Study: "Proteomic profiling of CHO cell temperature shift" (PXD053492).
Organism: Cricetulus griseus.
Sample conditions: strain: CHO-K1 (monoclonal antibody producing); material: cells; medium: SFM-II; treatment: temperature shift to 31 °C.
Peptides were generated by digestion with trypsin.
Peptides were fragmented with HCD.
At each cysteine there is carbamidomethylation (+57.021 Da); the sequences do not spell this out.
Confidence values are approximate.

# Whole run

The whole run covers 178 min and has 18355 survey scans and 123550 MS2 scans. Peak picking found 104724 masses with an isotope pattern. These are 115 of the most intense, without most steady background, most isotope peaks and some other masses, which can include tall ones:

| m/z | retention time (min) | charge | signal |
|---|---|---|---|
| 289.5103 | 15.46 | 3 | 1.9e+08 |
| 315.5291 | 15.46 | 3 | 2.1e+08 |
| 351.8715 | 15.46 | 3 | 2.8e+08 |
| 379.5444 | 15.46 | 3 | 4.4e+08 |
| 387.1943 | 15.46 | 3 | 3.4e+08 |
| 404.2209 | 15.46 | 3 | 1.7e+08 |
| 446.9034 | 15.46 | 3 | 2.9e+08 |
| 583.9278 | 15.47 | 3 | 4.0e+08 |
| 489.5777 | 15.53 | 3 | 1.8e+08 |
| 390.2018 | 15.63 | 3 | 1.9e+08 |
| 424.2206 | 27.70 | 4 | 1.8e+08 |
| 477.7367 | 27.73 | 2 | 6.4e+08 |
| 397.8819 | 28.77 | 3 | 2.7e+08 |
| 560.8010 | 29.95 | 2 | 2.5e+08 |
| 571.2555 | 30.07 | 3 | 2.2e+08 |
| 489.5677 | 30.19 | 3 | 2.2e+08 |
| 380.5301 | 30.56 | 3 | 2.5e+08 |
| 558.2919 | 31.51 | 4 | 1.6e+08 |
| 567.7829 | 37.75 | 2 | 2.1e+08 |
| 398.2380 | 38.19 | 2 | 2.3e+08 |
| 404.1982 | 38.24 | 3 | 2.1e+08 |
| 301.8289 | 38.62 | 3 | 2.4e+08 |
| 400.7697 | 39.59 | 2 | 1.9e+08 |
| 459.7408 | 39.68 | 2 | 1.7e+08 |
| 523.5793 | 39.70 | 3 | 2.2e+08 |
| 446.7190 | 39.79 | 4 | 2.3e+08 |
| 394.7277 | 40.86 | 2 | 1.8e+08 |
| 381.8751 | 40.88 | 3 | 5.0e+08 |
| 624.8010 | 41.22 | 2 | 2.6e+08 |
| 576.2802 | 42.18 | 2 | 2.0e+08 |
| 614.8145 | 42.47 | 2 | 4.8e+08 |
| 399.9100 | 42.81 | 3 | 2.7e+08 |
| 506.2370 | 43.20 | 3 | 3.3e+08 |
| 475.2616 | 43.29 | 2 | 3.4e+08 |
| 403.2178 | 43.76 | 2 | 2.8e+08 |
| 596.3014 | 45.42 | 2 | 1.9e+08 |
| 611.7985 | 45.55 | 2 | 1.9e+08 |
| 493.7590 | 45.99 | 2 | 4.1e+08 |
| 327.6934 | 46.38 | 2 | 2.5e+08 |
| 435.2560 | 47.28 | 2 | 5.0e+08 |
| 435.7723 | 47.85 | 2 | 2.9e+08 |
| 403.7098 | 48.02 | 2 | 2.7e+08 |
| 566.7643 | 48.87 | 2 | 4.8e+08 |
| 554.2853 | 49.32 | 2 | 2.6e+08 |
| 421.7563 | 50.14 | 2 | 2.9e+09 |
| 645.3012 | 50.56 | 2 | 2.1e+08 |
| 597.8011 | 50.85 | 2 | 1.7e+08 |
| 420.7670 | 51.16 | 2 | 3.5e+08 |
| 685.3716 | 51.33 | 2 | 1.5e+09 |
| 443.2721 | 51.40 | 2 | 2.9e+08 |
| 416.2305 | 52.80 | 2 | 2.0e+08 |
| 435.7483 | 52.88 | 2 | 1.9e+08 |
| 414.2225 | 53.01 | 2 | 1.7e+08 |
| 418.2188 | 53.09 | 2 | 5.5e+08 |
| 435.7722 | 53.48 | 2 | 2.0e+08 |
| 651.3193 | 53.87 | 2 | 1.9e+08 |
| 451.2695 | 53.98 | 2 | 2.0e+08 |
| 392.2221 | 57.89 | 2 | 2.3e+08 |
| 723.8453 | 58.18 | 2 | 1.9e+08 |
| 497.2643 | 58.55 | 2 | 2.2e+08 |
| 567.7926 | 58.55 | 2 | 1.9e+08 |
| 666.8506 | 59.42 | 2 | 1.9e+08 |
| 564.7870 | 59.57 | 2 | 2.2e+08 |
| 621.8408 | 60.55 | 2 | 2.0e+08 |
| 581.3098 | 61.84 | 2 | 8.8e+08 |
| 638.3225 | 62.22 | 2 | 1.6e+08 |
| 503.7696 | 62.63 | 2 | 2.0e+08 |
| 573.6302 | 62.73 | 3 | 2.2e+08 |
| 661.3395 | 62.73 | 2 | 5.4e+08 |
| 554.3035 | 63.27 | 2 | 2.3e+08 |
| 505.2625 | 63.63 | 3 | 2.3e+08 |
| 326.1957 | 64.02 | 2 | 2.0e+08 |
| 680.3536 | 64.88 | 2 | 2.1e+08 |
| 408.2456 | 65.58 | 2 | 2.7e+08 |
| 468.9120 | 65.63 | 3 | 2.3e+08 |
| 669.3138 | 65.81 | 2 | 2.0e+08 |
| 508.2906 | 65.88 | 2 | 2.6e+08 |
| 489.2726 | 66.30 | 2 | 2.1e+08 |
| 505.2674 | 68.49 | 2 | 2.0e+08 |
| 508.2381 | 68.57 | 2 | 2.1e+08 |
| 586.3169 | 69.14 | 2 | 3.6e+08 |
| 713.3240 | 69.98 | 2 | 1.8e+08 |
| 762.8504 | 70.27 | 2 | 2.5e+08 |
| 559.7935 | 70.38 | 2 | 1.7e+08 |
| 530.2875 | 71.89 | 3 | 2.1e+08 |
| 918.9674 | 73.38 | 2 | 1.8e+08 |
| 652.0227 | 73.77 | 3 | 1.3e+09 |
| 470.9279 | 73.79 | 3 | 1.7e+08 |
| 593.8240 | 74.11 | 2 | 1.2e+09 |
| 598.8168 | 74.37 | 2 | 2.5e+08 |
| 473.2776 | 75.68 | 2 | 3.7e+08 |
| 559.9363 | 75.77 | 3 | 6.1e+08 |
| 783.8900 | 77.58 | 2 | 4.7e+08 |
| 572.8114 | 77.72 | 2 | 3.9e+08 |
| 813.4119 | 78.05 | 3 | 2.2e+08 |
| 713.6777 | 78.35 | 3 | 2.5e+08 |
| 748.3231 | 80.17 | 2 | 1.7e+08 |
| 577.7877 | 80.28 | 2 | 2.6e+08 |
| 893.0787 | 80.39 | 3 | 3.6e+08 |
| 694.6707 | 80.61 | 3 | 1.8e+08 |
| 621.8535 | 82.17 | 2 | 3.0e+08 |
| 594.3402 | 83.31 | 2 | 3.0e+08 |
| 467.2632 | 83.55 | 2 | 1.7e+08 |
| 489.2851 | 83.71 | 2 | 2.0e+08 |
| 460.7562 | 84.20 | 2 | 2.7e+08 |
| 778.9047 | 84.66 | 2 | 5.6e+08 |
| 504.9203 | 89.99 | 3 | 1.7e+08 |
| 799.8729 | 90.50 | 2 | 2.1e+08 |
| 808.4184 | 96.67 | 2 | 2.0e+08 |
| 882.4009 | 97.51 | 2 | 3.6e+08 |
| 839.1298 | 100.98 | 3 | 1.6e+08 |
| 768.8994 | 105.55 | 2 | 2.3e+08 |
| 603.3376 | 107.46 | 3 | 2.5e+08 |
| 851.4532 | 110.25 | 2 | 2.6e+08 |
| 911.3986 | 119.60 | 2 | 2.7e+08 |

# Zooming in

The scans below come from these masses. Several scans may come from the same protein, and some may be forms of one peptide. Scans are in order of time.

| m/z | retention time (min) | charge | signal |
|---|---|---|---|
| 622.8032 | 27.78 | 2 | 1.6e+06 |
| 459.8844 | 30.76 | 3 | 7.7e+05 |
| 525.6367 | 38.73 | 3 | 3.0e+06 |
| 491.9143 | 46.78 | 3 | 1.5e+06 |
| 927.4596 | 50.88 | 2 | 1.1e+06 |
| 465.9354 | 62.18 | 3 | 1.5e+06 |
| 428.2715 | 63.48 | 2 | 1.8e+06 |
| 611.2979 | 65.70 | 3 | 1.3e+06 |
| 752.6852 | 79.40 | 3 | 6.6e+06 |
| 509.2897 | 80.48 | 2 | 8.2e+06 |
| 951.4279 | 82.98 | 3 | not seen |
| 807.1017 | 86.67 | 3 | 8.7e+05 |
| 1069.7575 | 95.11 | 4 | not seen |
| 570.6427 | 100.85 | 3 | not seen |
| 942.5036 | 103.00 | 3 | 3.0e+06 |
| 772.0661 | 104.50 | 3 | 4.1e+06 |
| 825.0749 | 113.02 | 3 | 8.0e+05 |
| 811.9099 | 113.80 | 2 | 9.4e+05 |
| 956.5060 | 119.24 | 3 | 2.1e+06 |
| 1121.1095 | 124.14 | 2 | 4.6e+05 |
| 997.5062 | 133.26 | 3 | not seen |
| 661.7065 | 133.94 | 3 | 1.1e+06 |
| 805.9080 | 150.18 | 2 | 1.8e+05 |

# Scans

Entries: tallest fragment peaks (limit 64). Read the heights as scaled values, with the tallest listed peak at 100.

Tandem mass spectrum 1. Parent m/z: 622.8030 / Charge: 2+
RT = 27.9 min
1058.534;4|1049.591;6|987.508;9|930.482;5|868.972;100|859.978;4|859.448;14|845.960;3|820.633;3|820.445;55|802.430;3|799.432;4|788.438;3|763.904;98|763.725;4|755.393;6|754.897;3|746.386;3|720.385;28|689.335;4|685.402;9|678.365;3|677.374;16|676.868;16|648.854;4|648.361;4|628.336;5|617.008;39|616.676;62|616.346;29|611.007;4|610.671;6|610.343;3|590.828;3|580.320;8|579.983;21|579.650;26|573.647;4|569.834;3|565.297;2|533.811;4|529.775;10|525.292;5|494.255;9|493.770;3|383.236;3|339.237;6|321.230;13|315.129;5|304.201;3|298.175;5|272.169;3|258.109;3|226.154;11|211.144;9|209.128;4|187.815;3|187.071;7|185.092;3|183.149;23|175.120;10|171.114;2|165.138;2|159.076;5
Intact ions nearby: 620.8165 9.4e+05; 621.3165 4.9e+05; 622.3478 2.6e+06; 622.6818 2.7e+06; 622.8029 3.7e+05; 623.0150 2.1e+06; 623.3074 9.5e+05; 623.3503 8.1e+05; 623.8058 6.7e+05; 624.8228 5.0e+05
Labelled peaks: {"159.076": "a2", "175.120": "y1", "187.071": "b2", "258.109": "b3", "272.169": "y2", "315.129": "b4", "383.236": "y3-17", "494.255": "y9^2", "529.775": "y10^2", "565.297": "y11^2", "689.335": "y5", "802.430": "y6", "859.448": "y7", "930.482": "y8", "987.508": "y9", "1058.534": "y10"}
First choice: DAAGAGLECKPR - 0.90
From: Serrate RNA effector molecule homolog (Srrt, A0A8C2QCB9)

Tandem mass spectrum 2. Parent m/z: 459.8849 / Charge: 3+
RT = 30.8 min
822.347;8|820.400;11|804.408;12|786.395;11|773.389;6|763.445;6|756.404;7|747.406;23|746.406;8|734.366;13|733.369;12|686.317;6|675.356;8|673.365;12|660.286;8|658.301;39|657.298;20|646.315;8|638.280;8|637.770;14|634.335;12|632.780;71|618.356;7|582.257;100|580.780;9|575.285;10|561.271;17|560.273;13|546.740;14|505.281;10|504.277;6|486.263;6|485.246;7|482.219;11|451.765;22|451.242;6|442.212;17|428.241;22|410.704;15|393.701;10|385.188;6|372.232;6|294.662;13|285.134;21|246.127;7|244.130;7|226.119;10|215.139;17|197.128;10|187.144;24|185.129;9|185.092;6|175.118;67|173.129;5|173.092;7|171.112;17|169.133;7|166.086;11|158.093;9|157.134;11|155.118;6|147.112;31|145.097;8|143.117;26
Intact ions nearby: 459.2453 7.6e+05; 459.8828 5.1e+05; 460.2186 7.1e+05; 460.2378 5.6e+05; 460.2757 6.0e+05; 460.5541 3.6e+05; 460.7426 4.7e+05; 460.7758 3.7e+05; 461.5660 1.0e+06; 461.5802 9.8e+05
Labelled peaks: {"158.093": "y1-17", "175.118": "y1", "187.144": "a2", "197.128": "b2-18", "215.139": "b2", "294.662": "y4^2", "482.219": "y7^2", "546.740": "y8^2", "582.257": "y9^2", "632.780": "y10^2", "657.298": "b6-18", "686.317": "y5-17"}
First choice: LTAEEMDEQRR - 0.99
From: Ras GTPase-activating-like protein IQGAP3 isoform X1 (Iqgap3, A0A9J7J4X4)

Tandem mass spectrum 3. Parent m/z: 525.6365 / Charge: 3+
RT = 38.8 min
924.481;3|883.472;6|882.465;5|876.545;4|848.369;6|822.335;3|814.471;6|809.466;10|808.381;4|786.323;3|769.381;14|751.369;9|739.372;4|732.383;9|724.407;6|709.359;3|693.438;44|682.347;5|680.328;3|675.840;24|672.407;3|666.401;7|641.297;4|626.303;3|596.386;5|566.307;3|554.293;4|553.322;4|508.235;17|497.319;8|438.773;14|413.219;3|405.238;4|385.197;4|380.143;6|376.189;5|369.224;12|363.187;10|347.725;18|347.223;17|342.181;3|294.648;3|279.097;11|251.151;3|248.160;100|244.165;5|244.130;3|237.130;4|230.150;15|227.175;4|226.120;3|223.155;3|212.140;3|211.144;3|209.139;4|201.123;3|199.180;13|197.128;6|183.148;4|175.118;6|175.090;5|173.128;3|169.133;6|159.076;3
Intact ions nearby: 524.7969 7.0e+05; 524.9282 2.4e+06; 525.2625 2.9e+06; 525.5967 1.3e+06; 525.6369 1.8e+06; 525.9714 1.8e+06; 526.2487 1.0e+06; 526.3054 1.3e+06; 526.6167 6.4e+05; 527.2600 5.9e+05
Labelled peaks: {"175.118": "y1", "347.223": "y6^2", "369.224": "y3", "376.189": "b8-18^2", "385.197": "b8^2", "497.319": "y4", "554.293": "b6", "596.386": "y5", "682.347": "b7", "693.438": "y6", "751.369": "b8-18", "769.381": "b8", "882.465": "b9", "883.472": "b9 M+1"}
First choice: KGPEAAQSIPVKPPR - 0.99
From: Caveolae associated 3 (Cavin3, A0A3L7I0Y6)

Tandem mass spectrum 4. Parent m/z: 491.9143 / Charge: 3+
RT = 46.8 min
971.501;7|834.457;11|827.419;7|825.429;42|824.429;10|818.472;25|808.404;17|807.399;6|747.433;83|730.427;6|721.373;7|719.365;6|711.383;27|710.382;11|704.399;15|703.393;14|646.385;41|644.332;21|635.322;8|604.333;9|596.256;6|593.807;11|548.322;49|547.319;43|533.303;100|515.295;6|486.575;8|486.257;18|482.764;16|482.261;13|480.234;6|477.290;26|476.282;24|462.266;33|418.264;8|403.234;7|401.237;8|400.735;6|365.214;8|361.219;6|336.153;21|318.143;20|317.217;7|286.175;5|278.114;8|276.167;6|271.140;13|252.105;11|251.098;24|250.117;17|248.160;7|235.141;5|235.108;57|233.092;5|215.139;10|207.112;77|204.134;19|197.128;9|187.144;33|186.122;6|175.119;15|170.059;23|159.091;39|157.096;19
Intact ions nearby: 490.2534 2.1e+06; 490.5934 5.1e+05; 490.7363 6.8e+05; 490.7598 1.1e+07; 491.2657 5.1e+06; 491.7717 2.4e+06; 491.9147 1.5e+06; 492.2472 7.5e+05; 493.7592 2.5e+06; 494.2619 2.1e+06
Labelled peaks: {"159.091": "imm(W)", "186.122": "y2-18", "204.134": "y2", "317.217": "y3", "365.214": "y7-18^2", "401.237": "y4-17", "418.264": "y4", "486.257": "y9^2", "593.807": "y11^2", "635.322": "y12-18^2", "644.332": "y12^2", "747.433": "y7", "834.457": "y8", "971.501": "y9"}
First choice: WTSQHSDTLTLGK - 0.98
From: LOW QUALITY PROTEIN: la-related protein 1 isoform X2 (Larp1, A0A8C2MEK4)
Further peaks fit a co-eluting peptide: GVNYASITR (2+, m/z 490.76): b2 157.096, y1 175.119, b3 271.140, y2 276.167, y4 476.282, y5 547.319, y6 710.382, y7 824.429

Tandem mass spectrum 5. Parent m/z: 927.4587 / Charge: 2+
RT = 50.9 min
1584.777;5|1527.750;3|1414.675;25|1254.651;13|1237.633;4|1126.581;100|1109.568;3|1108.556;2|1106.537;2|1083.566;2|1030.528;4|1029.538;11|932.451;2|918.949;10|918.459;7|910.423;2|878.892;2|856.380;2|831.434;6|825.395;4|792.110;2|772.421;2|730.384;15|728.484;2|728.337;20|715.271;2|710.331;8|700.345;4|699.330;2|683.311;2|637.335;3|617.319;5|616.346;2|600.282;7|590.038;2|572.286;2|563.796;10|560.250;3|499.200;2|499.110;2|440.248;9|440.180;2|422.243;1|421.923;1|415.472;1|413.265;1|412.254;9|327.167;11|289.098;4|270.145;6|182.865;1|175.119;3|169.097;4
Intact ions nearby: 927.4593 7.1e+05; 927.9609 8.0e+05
Labelled peaks: {"169.097": "b2", "175.119": "y1", "270.145": "b3", "289.098": "internal-CQ", "327.167": "b4", "412.254": "a5", "422.243": "b5-18", "440.248": "b5", "563.796": "y11^2", "572.286": "a6", "600.282": "b6", "699.330": "y13-17^2", "700.345": "a7", "710.331": "b7-18", "728.337": "b7", "730.384": "y7", "825.395": "b8", "831.434": "y8", "918.459": "parent-18^2", "918.949": "parent-17^2", "1029.538": "y10", "1106.537": "b11-18", "1109.568": "y11-17", "1126.581": "y11", "1254.651": "y12", "1414.675": "y13", "1527.750": "y14", "1584.777": "y15"}
First choice: PATGICQPPTTPTGQATR - 0.99
From: LOW QUALITY PROTEIN: la-related protein 1 isoform X2 (Larp1, A0A8C2MEK4)

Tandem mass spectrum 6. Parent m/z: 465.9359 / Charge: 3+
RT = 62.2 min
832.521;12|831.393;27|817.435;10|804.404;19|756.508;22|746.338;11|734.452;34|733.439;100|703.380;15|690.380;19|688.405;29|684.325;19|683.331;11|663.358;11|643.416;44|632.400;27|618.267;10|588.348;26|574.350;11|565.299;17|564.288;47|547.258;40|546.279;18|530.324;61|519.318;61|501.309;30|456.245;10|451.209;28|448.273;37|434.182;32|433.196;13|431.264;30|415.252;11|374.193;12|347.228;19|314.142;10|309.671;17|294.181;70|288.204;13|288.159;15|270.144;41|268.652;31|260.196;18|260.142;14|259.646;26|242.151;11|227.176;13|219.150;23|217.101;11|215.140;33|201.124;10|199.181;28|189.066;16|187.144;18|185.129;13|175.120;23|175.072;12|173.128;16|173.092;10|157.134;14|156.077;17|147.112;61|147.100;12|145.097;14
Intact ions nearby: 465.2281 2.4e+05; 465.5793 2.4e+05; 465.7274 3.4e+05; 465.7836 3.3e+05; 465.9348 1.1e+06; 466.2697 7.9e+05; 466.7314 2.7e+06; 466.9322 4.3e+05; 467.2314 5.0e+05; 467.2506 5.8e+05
Labelled peaks: {"145.097": "internal-AT-28", "147.112": "y1", "157.134": "internal-LA-28", "173.092": "internal-AT", "173.128": "internal-VT-28", "185.129": "internal-LA", "187.144": "internal-TL-28", "201.124": "internal-VT", "215.140": "internal-TL", "217.101": "b4-18^2", "260.196": "y2", "347.228": "y3", "374.193": "b7-17^2", "433.196": "b4-18", "434.182": "b4-17", "448.273": "y4", "451.209": "b4", "501.309": "y5-18", "519.318": "y5", "530.324": "y10^2", "546.279": "b5-18", "547.258": "b5-17", "564.288": "b5", "632.400": "y6", "663.358": "b6", "733.439": "y7", "832.521": "y8"}
First choice: QAHNIVTLATSIK - 0.99
From: Citramalyl-CoA lyase, mitochondrial (Clybl, A0A8C2MKV0)

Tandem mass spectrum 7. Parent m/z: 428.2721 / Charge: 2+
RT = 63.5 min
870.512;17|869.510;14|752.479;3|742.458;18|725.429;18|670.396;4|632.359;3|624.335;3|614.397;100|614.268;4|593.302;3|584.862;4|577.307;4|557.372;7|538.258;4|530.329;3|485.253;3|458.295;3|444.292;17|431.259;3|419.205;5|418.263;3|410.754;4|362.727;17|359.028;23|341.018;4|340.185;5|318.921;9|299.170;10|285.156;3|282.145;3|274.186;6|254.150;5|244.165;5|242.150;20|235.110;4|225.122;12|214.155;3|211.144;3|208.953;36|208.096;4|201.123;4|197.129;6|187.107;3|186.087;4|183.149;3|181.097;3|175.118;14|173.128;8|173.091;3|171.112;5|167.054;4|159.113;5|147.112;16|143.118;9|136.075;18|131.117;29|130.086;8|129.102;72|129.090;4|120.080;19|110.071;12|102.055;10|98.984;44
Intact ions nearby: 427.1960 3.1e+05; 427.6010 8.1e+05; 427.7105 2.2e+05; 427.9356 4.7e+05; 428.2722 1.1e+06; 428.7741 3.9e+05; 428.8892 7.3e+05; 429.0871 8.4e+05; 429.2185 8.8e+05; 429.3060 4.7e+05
Labelled peaks: {"175.118": "y1", "214.155": "a2", "225.122": "b2-17", "242.150": "b2", "274.186": "y2", "282.145": "b3-17", "299.170": "b3", "444.292": "y4", "557.372": "y5", "614.397": "y6", "725.429": "y7-17", "742.458": "y7"}
First choice: LQGLGLVR - 0.99
From: Ras GTPase-activating-like protein IQGAP3 isoform X1 (Iqgap3, A0A9J7J4X4)

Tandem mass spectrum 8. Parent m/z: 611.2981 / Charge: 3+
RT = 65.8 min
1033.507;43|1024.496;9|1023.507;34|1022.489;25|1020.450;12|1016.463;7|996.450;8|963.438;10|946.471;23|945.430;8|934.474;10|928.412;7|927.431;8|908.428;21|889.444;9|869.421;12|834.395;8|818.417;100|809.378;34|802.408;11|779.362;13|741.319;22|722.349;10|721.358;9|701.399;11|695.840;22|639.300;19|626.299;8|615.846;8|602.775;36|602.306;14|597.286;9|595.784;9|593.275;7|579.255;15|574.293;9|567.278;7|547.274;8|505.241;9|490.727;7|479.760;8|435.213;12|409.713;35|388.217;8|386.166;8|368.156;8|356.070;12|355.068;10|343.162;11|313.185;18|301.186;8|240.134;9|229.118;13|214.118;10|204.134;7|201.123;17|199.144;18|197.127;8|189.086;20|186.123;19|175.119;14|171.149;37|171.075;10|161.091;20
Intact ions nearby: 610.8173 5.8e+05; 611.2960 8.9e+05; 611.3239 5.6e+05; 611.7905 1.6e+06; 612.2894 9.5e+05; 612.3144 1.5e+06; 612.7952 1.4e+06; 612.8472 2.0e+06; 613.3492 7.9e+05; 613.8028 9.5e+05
Labelled peaks: {"175.119": "y1", "201.123": "a2", "229.118": "b2", "343.162": "b3", "567.278": "y10^2", "595.784": "y11^2", "639.300": "y12^2", "695.840": "y13^2", "802.408": "y15^2", "834.395": "y7", "945.430": "y8-18", "963.438": "y8", "1020.450": "y9"}
First choice: VENVLSGLGEDASKEER - 0.90
From: Shroom family member 3 (Shroom3, A0A8C2LYX9)
Further peaks fit a co-eluting peptide: VVNVSSMESLR (2+, m/z 610.81): b2 199.144, b3 313.185, y6 722.349, y7 809.378, y9 1022.489

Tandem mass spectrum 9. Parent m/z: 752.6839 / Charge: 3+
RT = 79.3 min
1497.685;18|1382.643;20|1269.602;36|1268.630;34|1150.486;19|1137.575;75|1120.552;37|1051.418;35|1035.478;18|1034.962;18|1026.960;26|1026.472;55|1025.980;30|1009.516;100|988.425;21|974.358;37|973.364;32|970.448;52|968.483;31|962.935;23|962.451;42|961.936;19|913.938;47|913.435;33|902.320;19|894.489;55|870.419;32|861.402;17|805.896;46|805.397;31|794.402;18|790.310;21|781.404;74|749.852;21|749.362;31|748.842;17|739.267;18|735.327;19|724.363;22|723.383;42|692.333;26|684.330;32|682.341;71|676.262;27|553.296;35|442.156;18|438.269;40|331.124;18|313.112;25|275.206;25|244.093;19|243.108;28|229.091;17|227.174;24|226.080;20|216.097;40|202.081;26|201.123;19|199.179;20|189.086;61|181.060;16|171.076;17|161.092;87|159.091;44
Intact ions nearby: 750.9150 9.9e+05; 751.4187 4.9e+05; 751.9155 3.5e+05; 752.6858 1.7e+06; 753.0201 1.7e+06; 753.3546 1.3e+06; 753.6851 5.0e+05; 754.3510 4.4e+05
Labelled peaks: {"161.092": "a2", "171.076": "b2-18", "189.086": "b2", "202.081": "internal-NS", "216.097": "internal-SQ", "229.091": "internal-NN", "243.108": "internal-QN", "244.093": "internal-QD", "275.206": "y2", "313.112": "internal-NSE-18", "331.124": "internal-NSE", "438.269": "y3", "553.296": "y4", "682.341": "y5", "748.842": "y12^2", "781.404": "y6", "805.397": "y13^2", "805.896": "y13^2 M+1", "861.402": "y14-17^2", "894.489": "y7", "913.435": "y15^2", "913.938": "y15^2 M+1", "961.936": "y16-17^2", "970.448": "y16^2", "988.425": "b9", "1009.516": "y8", "1025.980": "y17-17^2", "1120.552": "y9-17", "1137.575": "y9", "1268.630": "y10", "1382.643": "y11"}
First choice: TSQNSELNNMQDLVEDYKK - 0.99
From: Keratin, type II cytoskeletal 2 epidermal (KRT2, P35908, Homo sapiens) (or a close relative), a common contaminant

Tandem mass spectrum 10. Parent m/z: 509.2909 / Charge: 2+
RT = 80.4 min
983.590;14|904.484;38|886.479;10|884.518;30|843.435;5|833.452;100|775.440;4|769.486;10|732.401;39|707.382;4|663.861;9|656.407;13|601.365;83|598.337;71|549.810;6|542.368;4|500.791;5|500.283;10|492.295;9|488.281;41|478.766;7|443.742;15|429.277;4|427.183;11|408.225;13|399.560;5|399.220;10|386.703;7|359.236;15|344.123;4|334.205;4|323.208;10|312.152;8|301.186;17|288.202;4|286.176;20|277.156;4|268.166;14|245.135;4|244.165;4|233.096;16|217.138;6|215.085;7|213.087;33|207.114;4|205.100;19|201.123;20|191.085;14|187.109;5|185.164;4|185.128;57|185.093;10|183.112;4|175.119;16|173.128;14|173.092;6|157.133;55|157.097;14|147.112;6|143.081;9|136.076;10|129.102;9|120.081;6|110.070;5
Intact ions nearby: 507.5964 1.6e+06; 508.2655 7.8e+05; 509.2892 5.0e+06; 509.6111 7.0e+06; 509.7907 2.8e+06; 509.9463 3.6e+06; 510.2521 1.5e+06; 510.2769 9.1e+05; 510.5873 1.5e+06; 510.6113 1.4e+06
Labelled peaks: {"157.133": "a2", "173.092": "internal-AT", "175.119": "y1", "185.128": "b2", "205.100": "internal-TM-28", "215.085": "internal-TM-18", "233.096": "internal-TM", "268.166": "b3-18", "286.176": "b3", "288.202": "y2", "301.186": "y5^2", "359.236": "y3", "408.225": "y7-18^2", "443.742": "y8-18^2", "488.281": "y4", "500.283": "parent-18^2", "601.365": "y5", "732.401": "y6", "833.452": "y7", "886.479": "y8-18", "904.484": "y8"}
First choice: LATMLEALR - 0.99
From: Caveolae associated 3 (Cavin3, A0A3L7I0Y6)

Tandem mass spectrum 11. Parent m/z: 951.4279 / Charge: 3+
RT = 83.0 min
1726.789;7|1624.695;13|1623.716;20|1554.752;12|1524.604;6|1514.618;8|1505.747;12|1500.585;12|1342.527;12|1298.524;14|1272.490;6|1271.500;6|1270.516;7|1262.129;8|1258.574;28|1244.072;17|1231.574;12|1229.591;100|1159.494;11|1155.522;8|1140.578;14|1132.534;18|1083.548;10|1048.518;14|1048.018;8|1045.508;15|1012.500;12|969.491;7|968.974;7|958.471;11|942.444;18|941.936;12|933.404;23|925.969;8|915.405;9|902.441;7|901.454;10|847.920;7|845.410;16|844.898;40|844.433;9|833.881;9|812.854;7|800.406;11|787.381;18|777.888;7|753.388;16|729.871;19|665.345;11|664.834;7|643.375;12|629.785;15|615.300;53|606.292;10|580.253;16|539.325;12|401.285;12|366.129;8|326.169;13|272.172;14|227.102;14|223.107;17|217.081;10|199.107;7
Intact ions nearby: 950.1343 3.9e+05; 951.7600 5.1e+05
Labelled peaks: {"223.107": "a2", "272.172": "y2", "326.169": "internal-PEV", "366.129": "b3", "539.325": "y5", "606.292": "y12-18^2", "615.300": "y12^2", "664.834": "y13^2", "777.888": "y15^2", "800.406": "y7", "901.454": "y8", "958.471": "y9", "1045.508": "y10", "1132.534": "y11", "1229.591": "y12", "1244.072": "y23^2", "1298.524": "b11", "1524.604": "b13", "1554.752": "y15"}
First choice: SYDPPCPGHWTPEVPSSGTTCPGLPR - 0.90
From: Nucleolar protein 3 isoform X1 (Nol3, A0A9J7FP73)

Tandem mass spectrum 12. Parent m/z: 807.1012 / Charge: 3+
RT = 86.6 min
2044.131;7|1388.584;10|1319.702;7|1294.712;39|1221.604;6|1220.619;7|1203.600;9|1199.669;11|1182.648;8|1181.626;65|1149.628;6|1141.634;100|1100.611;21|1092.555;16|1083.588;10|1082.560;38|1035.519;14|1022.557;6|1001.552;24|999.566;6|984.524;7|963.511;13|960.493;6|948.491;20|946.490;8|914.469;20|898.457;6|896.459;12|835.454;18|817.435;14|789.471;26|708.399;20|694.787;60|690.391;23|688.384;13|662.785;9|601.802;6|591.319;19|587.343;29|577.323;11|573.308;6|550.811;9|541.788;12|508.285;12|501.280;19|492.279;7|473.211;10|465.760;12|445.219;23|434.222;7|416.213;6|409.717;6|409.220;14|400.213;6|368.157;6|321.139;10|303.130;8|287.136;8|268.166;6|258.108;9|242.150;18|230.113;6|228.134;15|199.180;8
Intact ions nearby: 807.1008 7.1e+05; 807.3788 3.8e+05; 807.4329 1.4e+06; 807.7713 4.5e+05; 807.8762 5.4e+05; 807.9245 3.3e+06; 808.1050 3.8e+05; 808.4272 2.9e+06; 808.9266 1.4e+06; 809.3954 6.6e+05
Labelled peaks: {"228.134": "b2", "400.213": "b7-18^2", "409.220": "b7^2", "409.717": "y7-17^2", "465.760": "b8^2", "492.279": "b9-18^2", "501.280": "b9^2", "550.811": "b10^2", "587.343": "y5", "601.802": "y10-18^2", "688.384": "y6", "817.435": "b7", "835.454": "y7", "914.469": "y16-17^2", "946.490": "y8-17", "963.511": "y8", "984.524": "b9-17", "1001.552": "b9", "1083.588": "b10-17", "1092.555": "y9", "1100.611": "b10", "1182.648": "b11-17", "1199.669": "b11", "1203.600": "y10-17", "1220.619": "y10", "1319.702": "y11"}
First choice: QVIHPNQIAVVQEQFTPTLEK - 0.99
From: Citramalyl-CoA lyase, mitochondrial (Clybl, A0A8C2MKV0)

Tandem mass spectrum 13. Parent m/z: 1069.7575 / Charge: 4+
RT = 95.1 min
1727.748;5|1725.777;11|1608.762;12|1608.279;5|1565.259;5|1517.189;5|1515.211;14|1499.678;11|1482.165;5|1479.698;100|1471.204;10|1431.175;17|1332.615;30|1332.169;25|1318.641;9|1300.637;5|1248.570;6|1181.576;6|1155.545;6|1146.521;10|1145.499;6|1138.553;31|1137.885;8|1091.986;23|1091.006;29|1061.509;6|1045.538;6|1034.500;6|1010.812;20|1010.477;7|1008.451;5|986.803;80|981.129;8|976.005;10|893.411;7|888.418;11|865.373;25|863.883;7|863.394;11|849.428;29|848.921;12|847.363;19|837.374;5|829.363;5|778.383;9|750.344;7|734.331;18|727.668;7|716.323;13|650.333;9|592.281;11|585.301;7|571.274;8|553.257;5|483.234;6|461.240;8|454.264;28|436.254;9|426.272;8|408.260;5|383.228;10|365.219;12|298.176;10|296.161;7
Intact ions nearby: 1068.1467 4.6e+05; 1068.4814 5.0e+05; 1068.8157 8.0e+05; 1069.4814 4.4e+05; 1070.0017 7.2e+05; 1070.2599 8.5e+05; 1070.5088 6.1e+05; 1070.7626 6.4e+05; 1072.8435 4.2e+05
Labelled peaks: {"296.161": "internal-PPT", "298.176": "internal-PVT", "365.219": "internal-VAPP", "383.228": "internal-PVSV", "454.264": "internal-PVSVA", "461.240": "internal-PVTY", "483.234": "internal-PAWQ", "553.257": "b6-18", "571.274": "b6", "592.281": "internal-PVTYM", "650.333": "y6", "716.323": "b7-18", "727.668": "y19^3", "734.331": "b7", "750.344": "y13^2", "847.363": "b8-18", "863.394": "y15^2", "865.373": "b8", "888.418": "y23^3", "893.411": "y8", "986.803": "y26^3", "1008.451": "y9", "1010.477": "y27^3", "1010.812": "y27^3 M+1", "1061.509": "b10", "1091.006": "y19^2", "1137.885": "y31^3", "1145.499": "y10", "1146.521": "y20-17^2", "1181.576": "y32^3", "1300.637": "b13-18", "1318.641": "b13", "1431.175": "y25^2", "1471.204": "y26-17^2", "1479.698": "y26^2", "1499.678": "y13", "1515.211": "y27^2", "1608.279": "y29^2", "1725.777": "y15"}
First choice: GSEPVTYMPVSVAPPTPAWQPETKPEPAWHDQDETSSVK - 0.90
From: LOW QUALITY PROTEIN: la-related protein 1 isoform X2 (Larp1, A0A8C2MEK4)

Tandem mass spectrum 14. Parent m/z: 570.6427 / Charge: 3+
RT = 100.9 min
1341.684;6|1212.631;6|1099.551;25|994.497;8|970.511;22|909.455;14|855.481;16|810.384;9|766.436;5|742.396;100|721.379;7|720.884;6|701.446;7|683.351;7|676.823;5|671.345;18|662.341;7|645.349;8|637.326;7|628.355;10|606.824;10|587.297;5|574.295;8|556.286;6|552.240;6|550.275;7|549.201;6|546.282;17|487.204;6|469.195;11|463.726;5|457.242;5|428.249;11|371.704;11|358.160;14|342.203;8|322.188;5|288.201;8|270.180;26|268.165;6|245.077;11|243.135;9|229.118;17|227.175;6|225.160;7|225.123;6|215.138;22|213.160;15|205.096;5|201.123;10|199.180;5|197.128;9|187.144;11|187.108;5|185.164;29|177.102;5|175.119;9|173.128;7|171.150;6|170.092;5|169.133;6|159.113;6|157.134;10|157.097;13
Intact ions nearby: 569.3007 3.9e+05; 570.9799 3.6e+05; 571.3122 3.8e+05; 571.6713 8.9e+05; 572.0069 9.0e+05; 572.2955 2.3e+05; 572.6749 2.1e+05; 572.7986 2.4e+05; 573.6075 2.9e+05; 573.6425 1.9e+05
Labelled peaks: {"157.097": "b2", "159.113": "internal-VS-28", "169.133": "internal-PV-28", "175.119": "y1", "185.164": "internal-VL-28", "187.108": "internal-VS", "197.128": "internal-PV", "201.123": "internal-VE-28", "213.160": "internal-VL", "215.138": "internal-EI-28", "225.123": "internal-EI-18", "229.118": "internal-VE", "243.135": "internal-EI", "245.077": "internal-ED", "270.180": "b3", "322.188": "y2", "342.203": "internal-LVE", "358.160": "internal-IED", "371.704": "y6^2", "428.249": "y7^2", "487.204": "internal-EIED", "546.282": "y4", "550.275": "y9^2", "606.824": "y10^2", "645.349": "y5", "662.341": "y11-18^2", "671.345": "y11^2", "720.884": "y12^2", "742.396": "y6", "855.481": "y7", "970.511": "y8", "1099.551": "y9", "1212.631": "y10", "1341.684": "y11"}
First choice: GVLVEIEDLPVSHFR - 0.99
From: Ras GTPase-activating-like protein IQGAP3 isoform X1 (Iqgap3, A0A9J7J4X4)

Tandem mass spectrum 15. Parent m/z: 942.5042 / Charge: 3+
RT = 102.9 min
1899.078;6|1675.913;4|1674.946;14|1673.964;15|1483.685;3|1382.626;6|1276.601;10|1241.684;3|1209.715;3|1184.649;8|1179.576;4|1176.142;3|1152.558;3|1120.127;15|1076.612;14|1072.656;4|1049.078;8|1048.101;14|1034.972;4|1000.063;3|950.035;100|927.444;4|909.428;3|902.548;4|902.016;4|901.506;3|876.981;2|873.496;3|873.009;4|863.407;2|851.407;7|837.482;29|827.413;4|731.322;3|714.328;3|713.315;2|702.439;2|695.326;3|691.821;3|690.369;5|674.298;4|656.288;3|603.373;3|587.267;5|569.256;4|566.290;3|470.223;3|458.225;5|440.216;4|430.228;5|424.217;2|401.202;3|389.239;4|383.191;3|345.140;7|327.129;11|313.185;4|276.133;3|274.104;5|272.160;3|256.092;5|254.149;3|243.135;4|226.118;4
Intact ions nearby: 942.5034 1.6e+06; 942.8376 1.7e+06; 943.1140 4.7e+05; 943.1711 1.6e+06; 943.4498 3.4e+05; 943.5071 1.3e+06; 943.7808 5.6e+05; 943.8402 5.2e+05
Labelled peaks: {"226.118": "internal-PGA", "243.135": "internal-LE", "254.149": "internal-GPV", "256.092": "b3-18", "272.160": "internal-SAL", "274.104": "b3", "327.129": "b4-18", "345.140": "b4", "389.239": "y3", "401.202": "internal-ESAL", "430.228": "a5", "440.216": "b5-18", "458.225": "b5", "569.256": "b6-18", "587.267": "b6", "603.373": "y5", "656.288": "b7-18", "674.298": "b7", "702.439": "y6", "713.315": "b8-18", "731.322": "b8", "837.482": "y17^2", "873.009": "y18^2", "901.506": "y19^2", "902.016": "y19^2 M+1", "902.548": "y8", "909.428": "b10-18", "927.444": "b10", "950.035": "y20^2", "1048.101": "y22^2", "1072.656": "y10", "1076.612": "y23^2", "1120.127": "y24^2", "1152.558": "b13", "1176.142": "y25-17^2", "1184.649": "y25^2", "1209.715": "y11", "1673.964": "y17", "1899.078": "y20"}
First choice: GESALESGPVPGAPGGGPVHAVTVVTLLEK - 0.99
From: Caveolae associated 3 (Cavin3, A0A3L7I0Y6)

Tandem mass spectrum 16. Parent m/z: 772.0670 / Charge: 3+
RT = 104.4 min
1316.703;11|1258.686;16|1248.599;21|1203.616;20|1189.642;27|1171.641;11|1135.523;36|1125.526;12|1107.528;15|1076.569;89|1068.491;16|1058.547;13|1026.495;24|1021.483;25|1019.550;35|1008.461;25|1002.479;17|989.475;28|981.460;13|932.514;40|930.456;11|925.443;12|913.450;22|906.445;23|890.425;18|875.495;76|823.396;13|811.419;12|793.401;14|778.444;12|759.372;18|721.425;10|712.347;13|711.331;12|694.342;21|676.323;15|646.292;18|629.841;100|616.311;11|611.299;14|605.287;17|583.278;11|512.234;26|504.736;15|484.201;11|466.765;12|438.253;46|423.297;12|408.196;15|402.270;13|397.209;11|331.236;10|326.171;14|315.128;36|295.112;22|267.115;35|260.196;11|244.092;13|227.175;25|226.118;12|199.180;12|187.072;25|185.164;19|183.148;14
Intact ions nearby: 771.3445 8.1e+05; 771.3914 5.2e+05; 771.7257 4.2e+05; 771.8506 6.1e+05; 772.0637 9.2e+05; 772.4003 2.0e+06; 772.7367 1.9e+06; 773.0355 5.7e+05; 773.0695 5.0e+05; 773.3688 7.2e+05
Labelled peaks: none
First choice: no reliable match

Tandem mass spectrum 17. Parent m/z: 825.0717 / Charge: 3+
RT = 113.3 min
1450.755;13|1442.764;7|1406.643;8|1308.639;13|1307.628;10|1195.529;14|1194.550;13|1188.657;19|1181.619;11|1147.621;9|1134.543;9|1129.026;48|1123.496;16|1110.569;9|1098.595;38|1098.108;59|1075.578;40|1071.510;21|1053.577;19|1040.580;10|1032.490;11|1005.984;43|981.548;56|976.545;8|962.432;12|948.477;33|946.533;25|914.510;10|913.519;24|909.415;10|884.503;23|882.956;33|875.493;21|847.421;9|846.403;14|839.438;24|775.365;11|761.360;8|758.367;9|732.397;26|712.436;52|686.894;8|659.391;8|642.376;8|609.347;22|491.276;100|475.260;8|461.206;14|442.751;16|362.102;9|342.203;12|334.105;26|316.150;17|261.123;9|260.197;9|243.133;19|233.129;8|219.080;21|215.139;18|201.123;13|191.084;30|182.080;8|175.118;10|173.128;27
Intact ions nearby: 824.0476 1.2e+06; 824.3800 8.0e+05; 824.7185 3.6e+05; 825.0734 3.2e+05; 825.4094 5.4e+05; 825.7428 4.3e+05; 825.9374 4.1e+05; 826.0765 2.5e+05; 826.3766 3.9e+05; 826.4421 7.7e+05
Labelled peaks: {"175.118": "y1", "442.751": "y9^2", "461.206": "internal-PYAE", "475.260": "y5", "491.276": "y10^2", "659.391": "y7", "775.365": "b8", "846.403": "b9", "884.503": "y9", "981.548": "y10", "1032.490": "b10", "1110.569": "y11", "1181.619": "y12"}
First choice: AGFEAAEVAWPYAEPPQALASAAR - 0.90
From: Putative hydroxypyruvate isomerase (Hyi, A0A9J7F9V6)
Further peaks fit a co-eluting peptide: TVDFLEAYPGILGQK (2+, m/z 825.94): b2 201.123, b3 316.150, y7 712.436, y8 875.493, y9 946.533, y10 1075.578, y11 1188.657, y13 1450.755

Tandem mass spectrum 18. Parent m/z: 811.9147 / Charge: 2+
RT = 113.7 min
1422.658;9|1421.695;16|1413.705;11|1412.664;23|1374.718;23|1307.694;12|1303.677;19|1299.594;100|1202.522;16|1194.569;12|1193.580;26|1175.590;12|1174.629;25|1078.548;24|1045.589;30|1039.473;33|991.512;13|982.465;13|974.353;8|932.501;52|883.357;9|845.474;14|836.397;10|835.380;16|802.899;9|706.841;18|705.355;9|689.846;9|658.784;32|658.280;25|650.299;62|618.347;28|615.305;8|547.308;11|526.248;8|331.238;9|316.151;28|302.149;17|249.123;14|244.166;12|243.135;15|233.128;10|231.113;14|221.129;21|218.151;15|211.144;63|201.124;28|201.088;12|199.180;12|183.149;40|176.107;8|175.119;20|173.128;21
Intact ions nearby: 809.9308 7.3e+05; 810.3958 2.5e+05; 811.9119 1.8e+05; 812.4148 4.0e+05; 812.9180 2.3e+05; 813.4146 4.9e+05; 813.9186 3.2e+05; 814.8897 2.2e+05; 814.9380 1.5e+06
Labelled peaks: {"201.124": "y2-17", "218.151": "y2", "221.129": "a2", "231.113": "b2-18", "249.123": "b2", "302.149": "b3-18", "331.238": "y3", "547.308": "y5", "618.347": "y6", "845.474": "y8", "932.501": "y9", "1045.589": "y10", "1174.629": "y11", "1303.677": "y12", "1374.718": "y13"}
First choice: FTAEELSNIASELAK - 0.99
From: Ras GTPase-activating-like protein IQGAP3 isoform X1 (Iqgap3, A0A9J7J4X4)

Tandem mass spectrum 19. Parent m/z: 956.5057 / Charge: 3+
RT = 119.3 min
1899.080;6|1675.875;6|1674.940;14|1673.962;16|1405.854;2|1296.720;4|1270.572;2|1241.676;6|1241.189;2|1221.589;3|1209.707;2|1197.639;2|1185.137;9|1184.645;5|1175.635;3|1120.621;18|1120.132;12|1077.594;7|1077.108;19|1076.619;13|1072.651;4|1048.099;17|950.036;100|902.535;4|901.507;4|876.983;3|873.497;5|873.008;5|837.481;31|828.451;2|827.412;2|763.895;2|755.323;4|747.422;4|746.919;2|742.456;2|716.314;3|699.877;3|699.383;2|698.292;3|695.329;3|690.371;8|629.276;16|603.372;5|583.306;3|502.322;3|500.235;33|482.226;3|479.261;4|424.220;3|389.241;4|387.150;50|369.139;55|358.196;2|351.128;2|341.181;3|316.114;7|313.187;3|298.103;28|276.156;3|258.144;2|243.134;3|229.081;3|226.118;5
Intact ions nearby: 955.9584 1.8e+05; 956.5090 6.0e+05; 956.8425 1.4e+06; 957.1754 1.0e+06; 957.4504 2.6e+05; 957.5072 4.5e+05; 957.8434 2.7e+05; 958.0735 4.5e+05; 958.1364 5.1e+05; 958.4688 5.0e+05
Against scan 15, the neutral mass is about 42.00 Da heavier. The peaks in common include scan 15's y18^2, y19^2, y20, y20^2, y22^2, y23^2, y24^2 and y25^2. Shifted by that mass: that scan's b3 to 316.114, b4 to 387.150, b5 to 500.235, b6 to 629.276, b7 to 716.314.
Labelled peaks: {"226.118": "internal-PGA", "229.081": "b2", "243.134": "internal-LE", "258.144": "y2-18", "276.156": "y2", "298.103": "b3-18", "316.114": "b3", "341.181": "internal-SGPV", "369.139": "b4-18", "387.150": "b4", "389.241": "y3", "482.226": "b5-18", "500.235": "b5", "502.322": "y4", "603.372": "y5", "629.276": "b6", "698.292": "b7-18", "716.314": "b7", "755.323": "b8-18", "837.481": "y17^2", "873.008": "y18^2", "901.507": "y19^2", "950.036": "y20^2", "1048.099": "y22^2", "1072.651": "y10", "1076.619": "y23^2", "1120.132": "y24^2", "1175.635": "y25-18^2", "1184.645": "y25^2", "1185.137": "y25^2 M+1", "1209.707": "y11", "1241.189": "y26^2", "1405.854": "y13", "1673.962": "y17", "1899.080": "y20"}
First choice: [Acetyl]-GESALESGPVPGAPGGGPVHAVTVVTLLEK - 0.99
From: Caveolae associated 3 (Cavin3, A0A3L7I0Y6)

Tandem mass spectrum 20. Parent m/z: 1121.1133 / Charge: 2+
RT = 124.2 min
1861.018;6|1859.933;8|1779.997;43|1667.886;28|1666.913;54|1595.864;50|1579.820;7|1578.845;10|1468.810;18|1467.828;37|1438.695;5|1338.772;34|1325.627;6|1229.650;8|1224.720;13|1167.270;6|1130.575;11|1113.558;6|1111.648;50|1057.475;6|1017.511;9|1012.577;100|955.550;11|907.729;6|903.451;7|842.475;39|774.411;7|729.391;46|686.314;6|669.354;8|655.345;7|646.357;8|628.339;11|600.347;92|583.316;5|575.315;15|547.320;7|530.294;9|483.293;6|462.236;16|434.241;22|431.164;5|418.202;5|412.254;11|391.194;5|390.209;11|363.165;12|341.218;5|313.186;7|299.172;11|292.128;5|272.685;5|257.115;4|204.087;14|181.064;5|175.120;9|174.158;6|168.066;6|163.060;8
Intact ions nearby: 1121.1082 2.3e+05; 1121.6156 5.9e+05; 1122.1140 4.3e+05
Labelled peaks: {"175.120": "y1", "299.172": "internal-AAGV", "313.186": "internal-LAQ", "341.218": "internal-AGVL", "363.165": "b4", "390.209": "y3", "412.254": "internal-VLAQ", "434.241": "a5", "462.236": "b5", "547.320": "y10-18^2", "575.315": "b6", "583.316": "y5-17", "600.347": "y5", "628.339": "b7-18", "646.357": "b7", "729.391": "y6", "774.411": "b8", "842.475": "y7", "903.451": "b9", "955.550": "y8", "1012.577": "y9", "1017.511": "b10", "1111.648": "y10", "1113.558": "b11-17", "1130.575": "b11", "1224.720": "y11", "1229.650": "b12", "1338.772": "y12", "1467.828": "y13", "1578.845": "y14-17", "1595.864": "y14", "1666.913": "y15", "1779.997": "y16", "1861.018": "y17-18"}
First choice: YAAGVLAQENLVGLLEPINTR - 0.99
From: Putative hydroxypyruvate isomerase (Hyi, A0A9J7F9V6)

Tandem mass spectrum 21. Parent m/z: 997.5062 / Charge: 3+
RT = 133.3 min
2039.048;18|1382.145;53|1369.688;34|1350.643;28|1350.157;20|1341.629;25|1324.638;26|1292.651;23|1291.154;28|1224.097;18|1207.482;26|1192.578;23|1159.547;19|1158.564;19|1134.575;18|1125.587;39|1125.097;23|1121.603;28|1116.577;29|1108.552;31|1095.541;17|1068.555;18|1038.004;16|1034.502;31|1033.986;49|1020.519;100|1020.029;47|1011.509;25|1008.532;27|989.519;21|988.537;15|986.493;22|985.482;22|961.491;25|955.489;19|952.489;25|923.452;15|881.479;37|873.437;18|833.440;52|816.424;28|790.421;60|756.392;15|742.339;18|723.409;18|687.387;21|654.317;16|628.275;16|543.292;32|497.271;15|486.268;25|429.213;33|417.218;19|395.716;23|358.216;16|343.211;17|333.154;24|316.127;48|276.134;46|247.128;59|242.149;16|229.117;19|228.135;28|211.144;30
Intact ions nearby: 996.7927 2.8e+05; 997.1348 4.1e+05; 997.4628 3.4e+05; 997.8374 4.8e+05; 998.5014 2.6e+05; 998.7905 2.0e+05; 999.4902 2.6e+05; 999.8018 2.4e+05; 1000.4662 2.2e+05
Labelled peaks: {"229.117": "y2-18", "247.128": "y2", "316.127": "b2", "333.154": "internal-FQG", "358.216": "internal-PIF", "429.213": "b3", "486.268": "internal-PIFQ", "543.292": "internal-PIFQG", "742.339": "y6", "833.440": "b14-17^2", "952.489": "y8", "955.489": "b16^2", "1011.509": "b17-17^2", "1020.029": "b17^2", "1068.555": "b18^2", "1116.577": "b19-17^2", "1125.097": "b19^2", "1158.564": "b9", "1291.154": "b22^2", "2039.048": "b17"}
First choice: WELLQQM[Oxidation]NVGTRPINLEPIFQGYID - 0.90
From: Keratin, type II cytoskeletal 2 epidermal (KRT2, P35908, Homo sapiens) (or a close relative), a common contaminant

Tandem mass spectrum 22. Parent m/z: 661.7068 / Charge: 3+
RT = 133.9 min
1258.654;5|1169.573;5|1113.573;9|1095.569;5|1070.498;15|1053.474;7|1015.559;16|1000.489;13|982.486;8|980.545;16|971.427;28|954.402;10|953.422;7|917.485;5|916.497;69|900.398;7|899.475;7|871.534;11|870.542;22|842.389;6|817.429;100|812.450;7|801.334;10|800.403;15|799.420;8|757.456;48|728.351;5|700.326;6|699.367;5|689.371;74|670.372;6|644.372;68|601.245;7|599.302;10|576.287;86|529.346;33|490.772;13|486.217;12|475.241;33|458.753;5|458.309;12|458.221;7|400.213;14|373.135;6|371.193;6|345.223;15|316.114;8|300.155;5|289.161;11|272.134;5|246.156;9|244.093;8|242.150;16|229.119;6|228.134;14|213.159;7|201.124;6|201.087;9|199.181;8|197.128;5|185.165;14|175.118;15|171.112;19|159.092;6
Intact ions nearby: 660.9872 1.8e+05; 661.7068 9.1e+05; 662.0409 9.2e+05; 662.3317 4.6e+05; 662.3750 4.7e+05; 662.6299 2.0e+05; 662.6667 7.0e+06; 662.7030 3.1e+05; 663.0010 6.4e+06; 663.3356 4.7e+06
Labelled peaks: {"175.118": "y1", "185.165": "a2", "213.159": "b2", "246.156": "y2", "300.155": "internal-LDA", "345.223": "y3", "458.221": "internal-DTLQ", "458.309": "y4", "529.346": "y5", "644.372": "y6", "670.372": "b6", "757.456": "y7", "870.542": "y8", "982.486": "b10-18", "1000.489": "b10", "1095.569": "b11-18", "1113.573": "b11"}
First choice: LVDTLQADSGLLLDALVAR - 0.99
From: Nucleolar protein 3 isoform X1 (Nol3, A0A9J7FP73)

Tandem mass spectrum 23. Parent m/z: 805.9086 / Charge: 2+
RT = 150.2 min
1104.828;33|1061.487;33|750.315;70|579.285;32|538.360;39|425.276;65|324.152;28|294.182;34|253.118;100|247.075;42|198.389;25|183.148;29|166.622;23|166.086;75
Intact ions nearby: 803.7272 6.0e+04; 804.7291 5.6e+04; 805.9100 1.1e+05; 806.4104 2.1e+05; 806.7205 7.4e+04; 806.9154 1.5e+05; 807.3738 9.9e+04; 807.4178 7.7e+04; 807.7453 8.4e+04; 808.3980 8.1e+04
Labelled peaks: {"166.086": "y1", "247.075": "b2", "253.118": "y2", "324.152": "y3", "425.276": "internal-LPIT", "538.360": "internal-PITLI", "750.315": "b7", "1061.487": "b10"}
First choice: MDADGFLPITLIASF - 0.90
From: LOW QUALITY PROTEIN: la-related protein 1 isoform X2 (Larp1, A0A8C2MEK4)

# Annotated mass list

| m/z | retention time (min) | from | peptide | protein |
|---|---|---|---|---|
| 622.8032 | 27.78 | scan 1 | DAAGAGLECKPR | Srrt |
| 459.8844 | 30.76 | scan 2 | LTAEEMDEQRR | Iqgap3 |
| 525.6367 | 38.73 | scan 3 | KGPEAAQSIPVKPPR | Cavin3 |
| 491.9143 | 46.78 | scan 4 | WTSQHSDTLTLGK | Larp1 |
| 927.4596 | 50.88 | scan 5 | PATGICQPPTTPTGQATR | Larp1 |
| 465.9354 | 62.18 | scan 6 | QAHNIVTLATSIK | Clybl |
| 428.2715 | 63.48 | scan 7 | LQGLGLVR | Iqgap3 |
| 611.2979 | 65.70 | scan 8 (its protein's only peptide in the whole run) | VENVLSGLGEDASKEER | Shroom3 (rests on one peptide) |
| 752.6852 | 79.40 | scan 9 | TSQNSELNNMQDLVEDYKK | KRT2 of Homo sapiens (or a close relative), a contaminant |
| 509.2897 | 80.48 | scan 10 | LATMLEALR | Cavin3 |
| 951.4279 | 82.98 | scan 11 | SYDPPCPGHWTPEVPSSGTTCPGLPR | Nol3 |
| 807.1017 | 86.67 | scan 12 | QVIHPNQIAVVQEQFTPTLEK | Clybl |
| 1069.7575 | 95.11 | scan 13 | GSEPVTYMPVSVAPPTPAWQPETKPEPAWHDQDETSSVK | Larp1 |
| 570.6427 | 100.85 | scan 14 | GVLVEIEDLPVSHFR | Iqgap3 |
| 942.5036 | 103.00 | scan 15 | GESALESGPVPGAPGGGPVHAVTVVTLLEK | Cavin3 |
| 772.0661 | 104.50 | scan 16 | unassigned | - |
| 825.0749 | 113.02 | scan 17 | AGFEAAEVAWPYAEPPQALASAAR | Hyi |
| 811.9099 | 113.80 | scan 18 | FTAEELSNIASELAK | Iqgap3 |
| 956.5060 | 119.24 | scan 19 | [Acetyl]-GESALESGPVPGAPGGGPVHAVTVVTLLEK | Cavin3 |
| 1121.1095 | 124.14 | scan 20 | YAAGVLAQENLVGLLEPINTR | Hyi |
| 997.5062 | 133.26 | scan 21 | WELLQQM[Oxidation]NVGTRPINLEPIFQGYID | KRT2 of Homo sapiens (or a close relative), a contaminant |
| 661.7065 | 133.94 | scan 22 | LVDTLQADSGLLLDALVAR | Nol3 |
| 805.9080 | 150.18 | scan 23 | MDADGFLPITLIASF | Larp1 |

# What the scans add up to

- Scans 2, 7, 14 and 18: 4 peptides of Ras GTPase-activating-like protein IQGAP3 isoform X1 (Iqgap3, A0A9J7J4X4). These scans cover residues 16-26, 167-181, 1449-1456 and 1549-1563 of its 1634 residues.
- Scans 3, 10, 15 and 19: 3 peptides of Caveolae associated 3 (Cavin3, A0A3L7I0Y6). These scans cover residues 2-40 and 197-211 of its 264 residues.
- Scans 4, 5, 13 and 23: 4 peptides of LOW QUALITY PROTEIN: la-related protein 1 isoform X2 (Larp1, A0A8C2MEK4). These scans cover residues 263-301, 405-419, 1038-1055 and 1060-1072 of its 1072 residues.
- Scans 6 and 12: 2 peptides of Citramalyl-CoA lyase, mitochondrial (Clybl, A0A8C2MKV0). These scans cover residues 268-288 and 324-336 of its 338 residues.
- Scans 9 and 21: 2 peptides of Keratin, type II cytoskeletal 2 epidermal (KRT2, P35908, Homo sapiens), a common contaminant. These scans cover residues 210-234 and 248-266 of its 639 residues.
- Scans 11 and 22: 2 peptides of Nucleolar protein 3 isoform X1 (Nol3, A0A9J7FP73). These scans cover residues 24-42 and 109-134 of its 233 residues.
- Scans 17 and 20: 2 peptides of Putative hydroxypyruvate isomerase (Hyi, A0A9J7F9V6). These scans cover residues 30-53 and 135-155 of its 277 residues.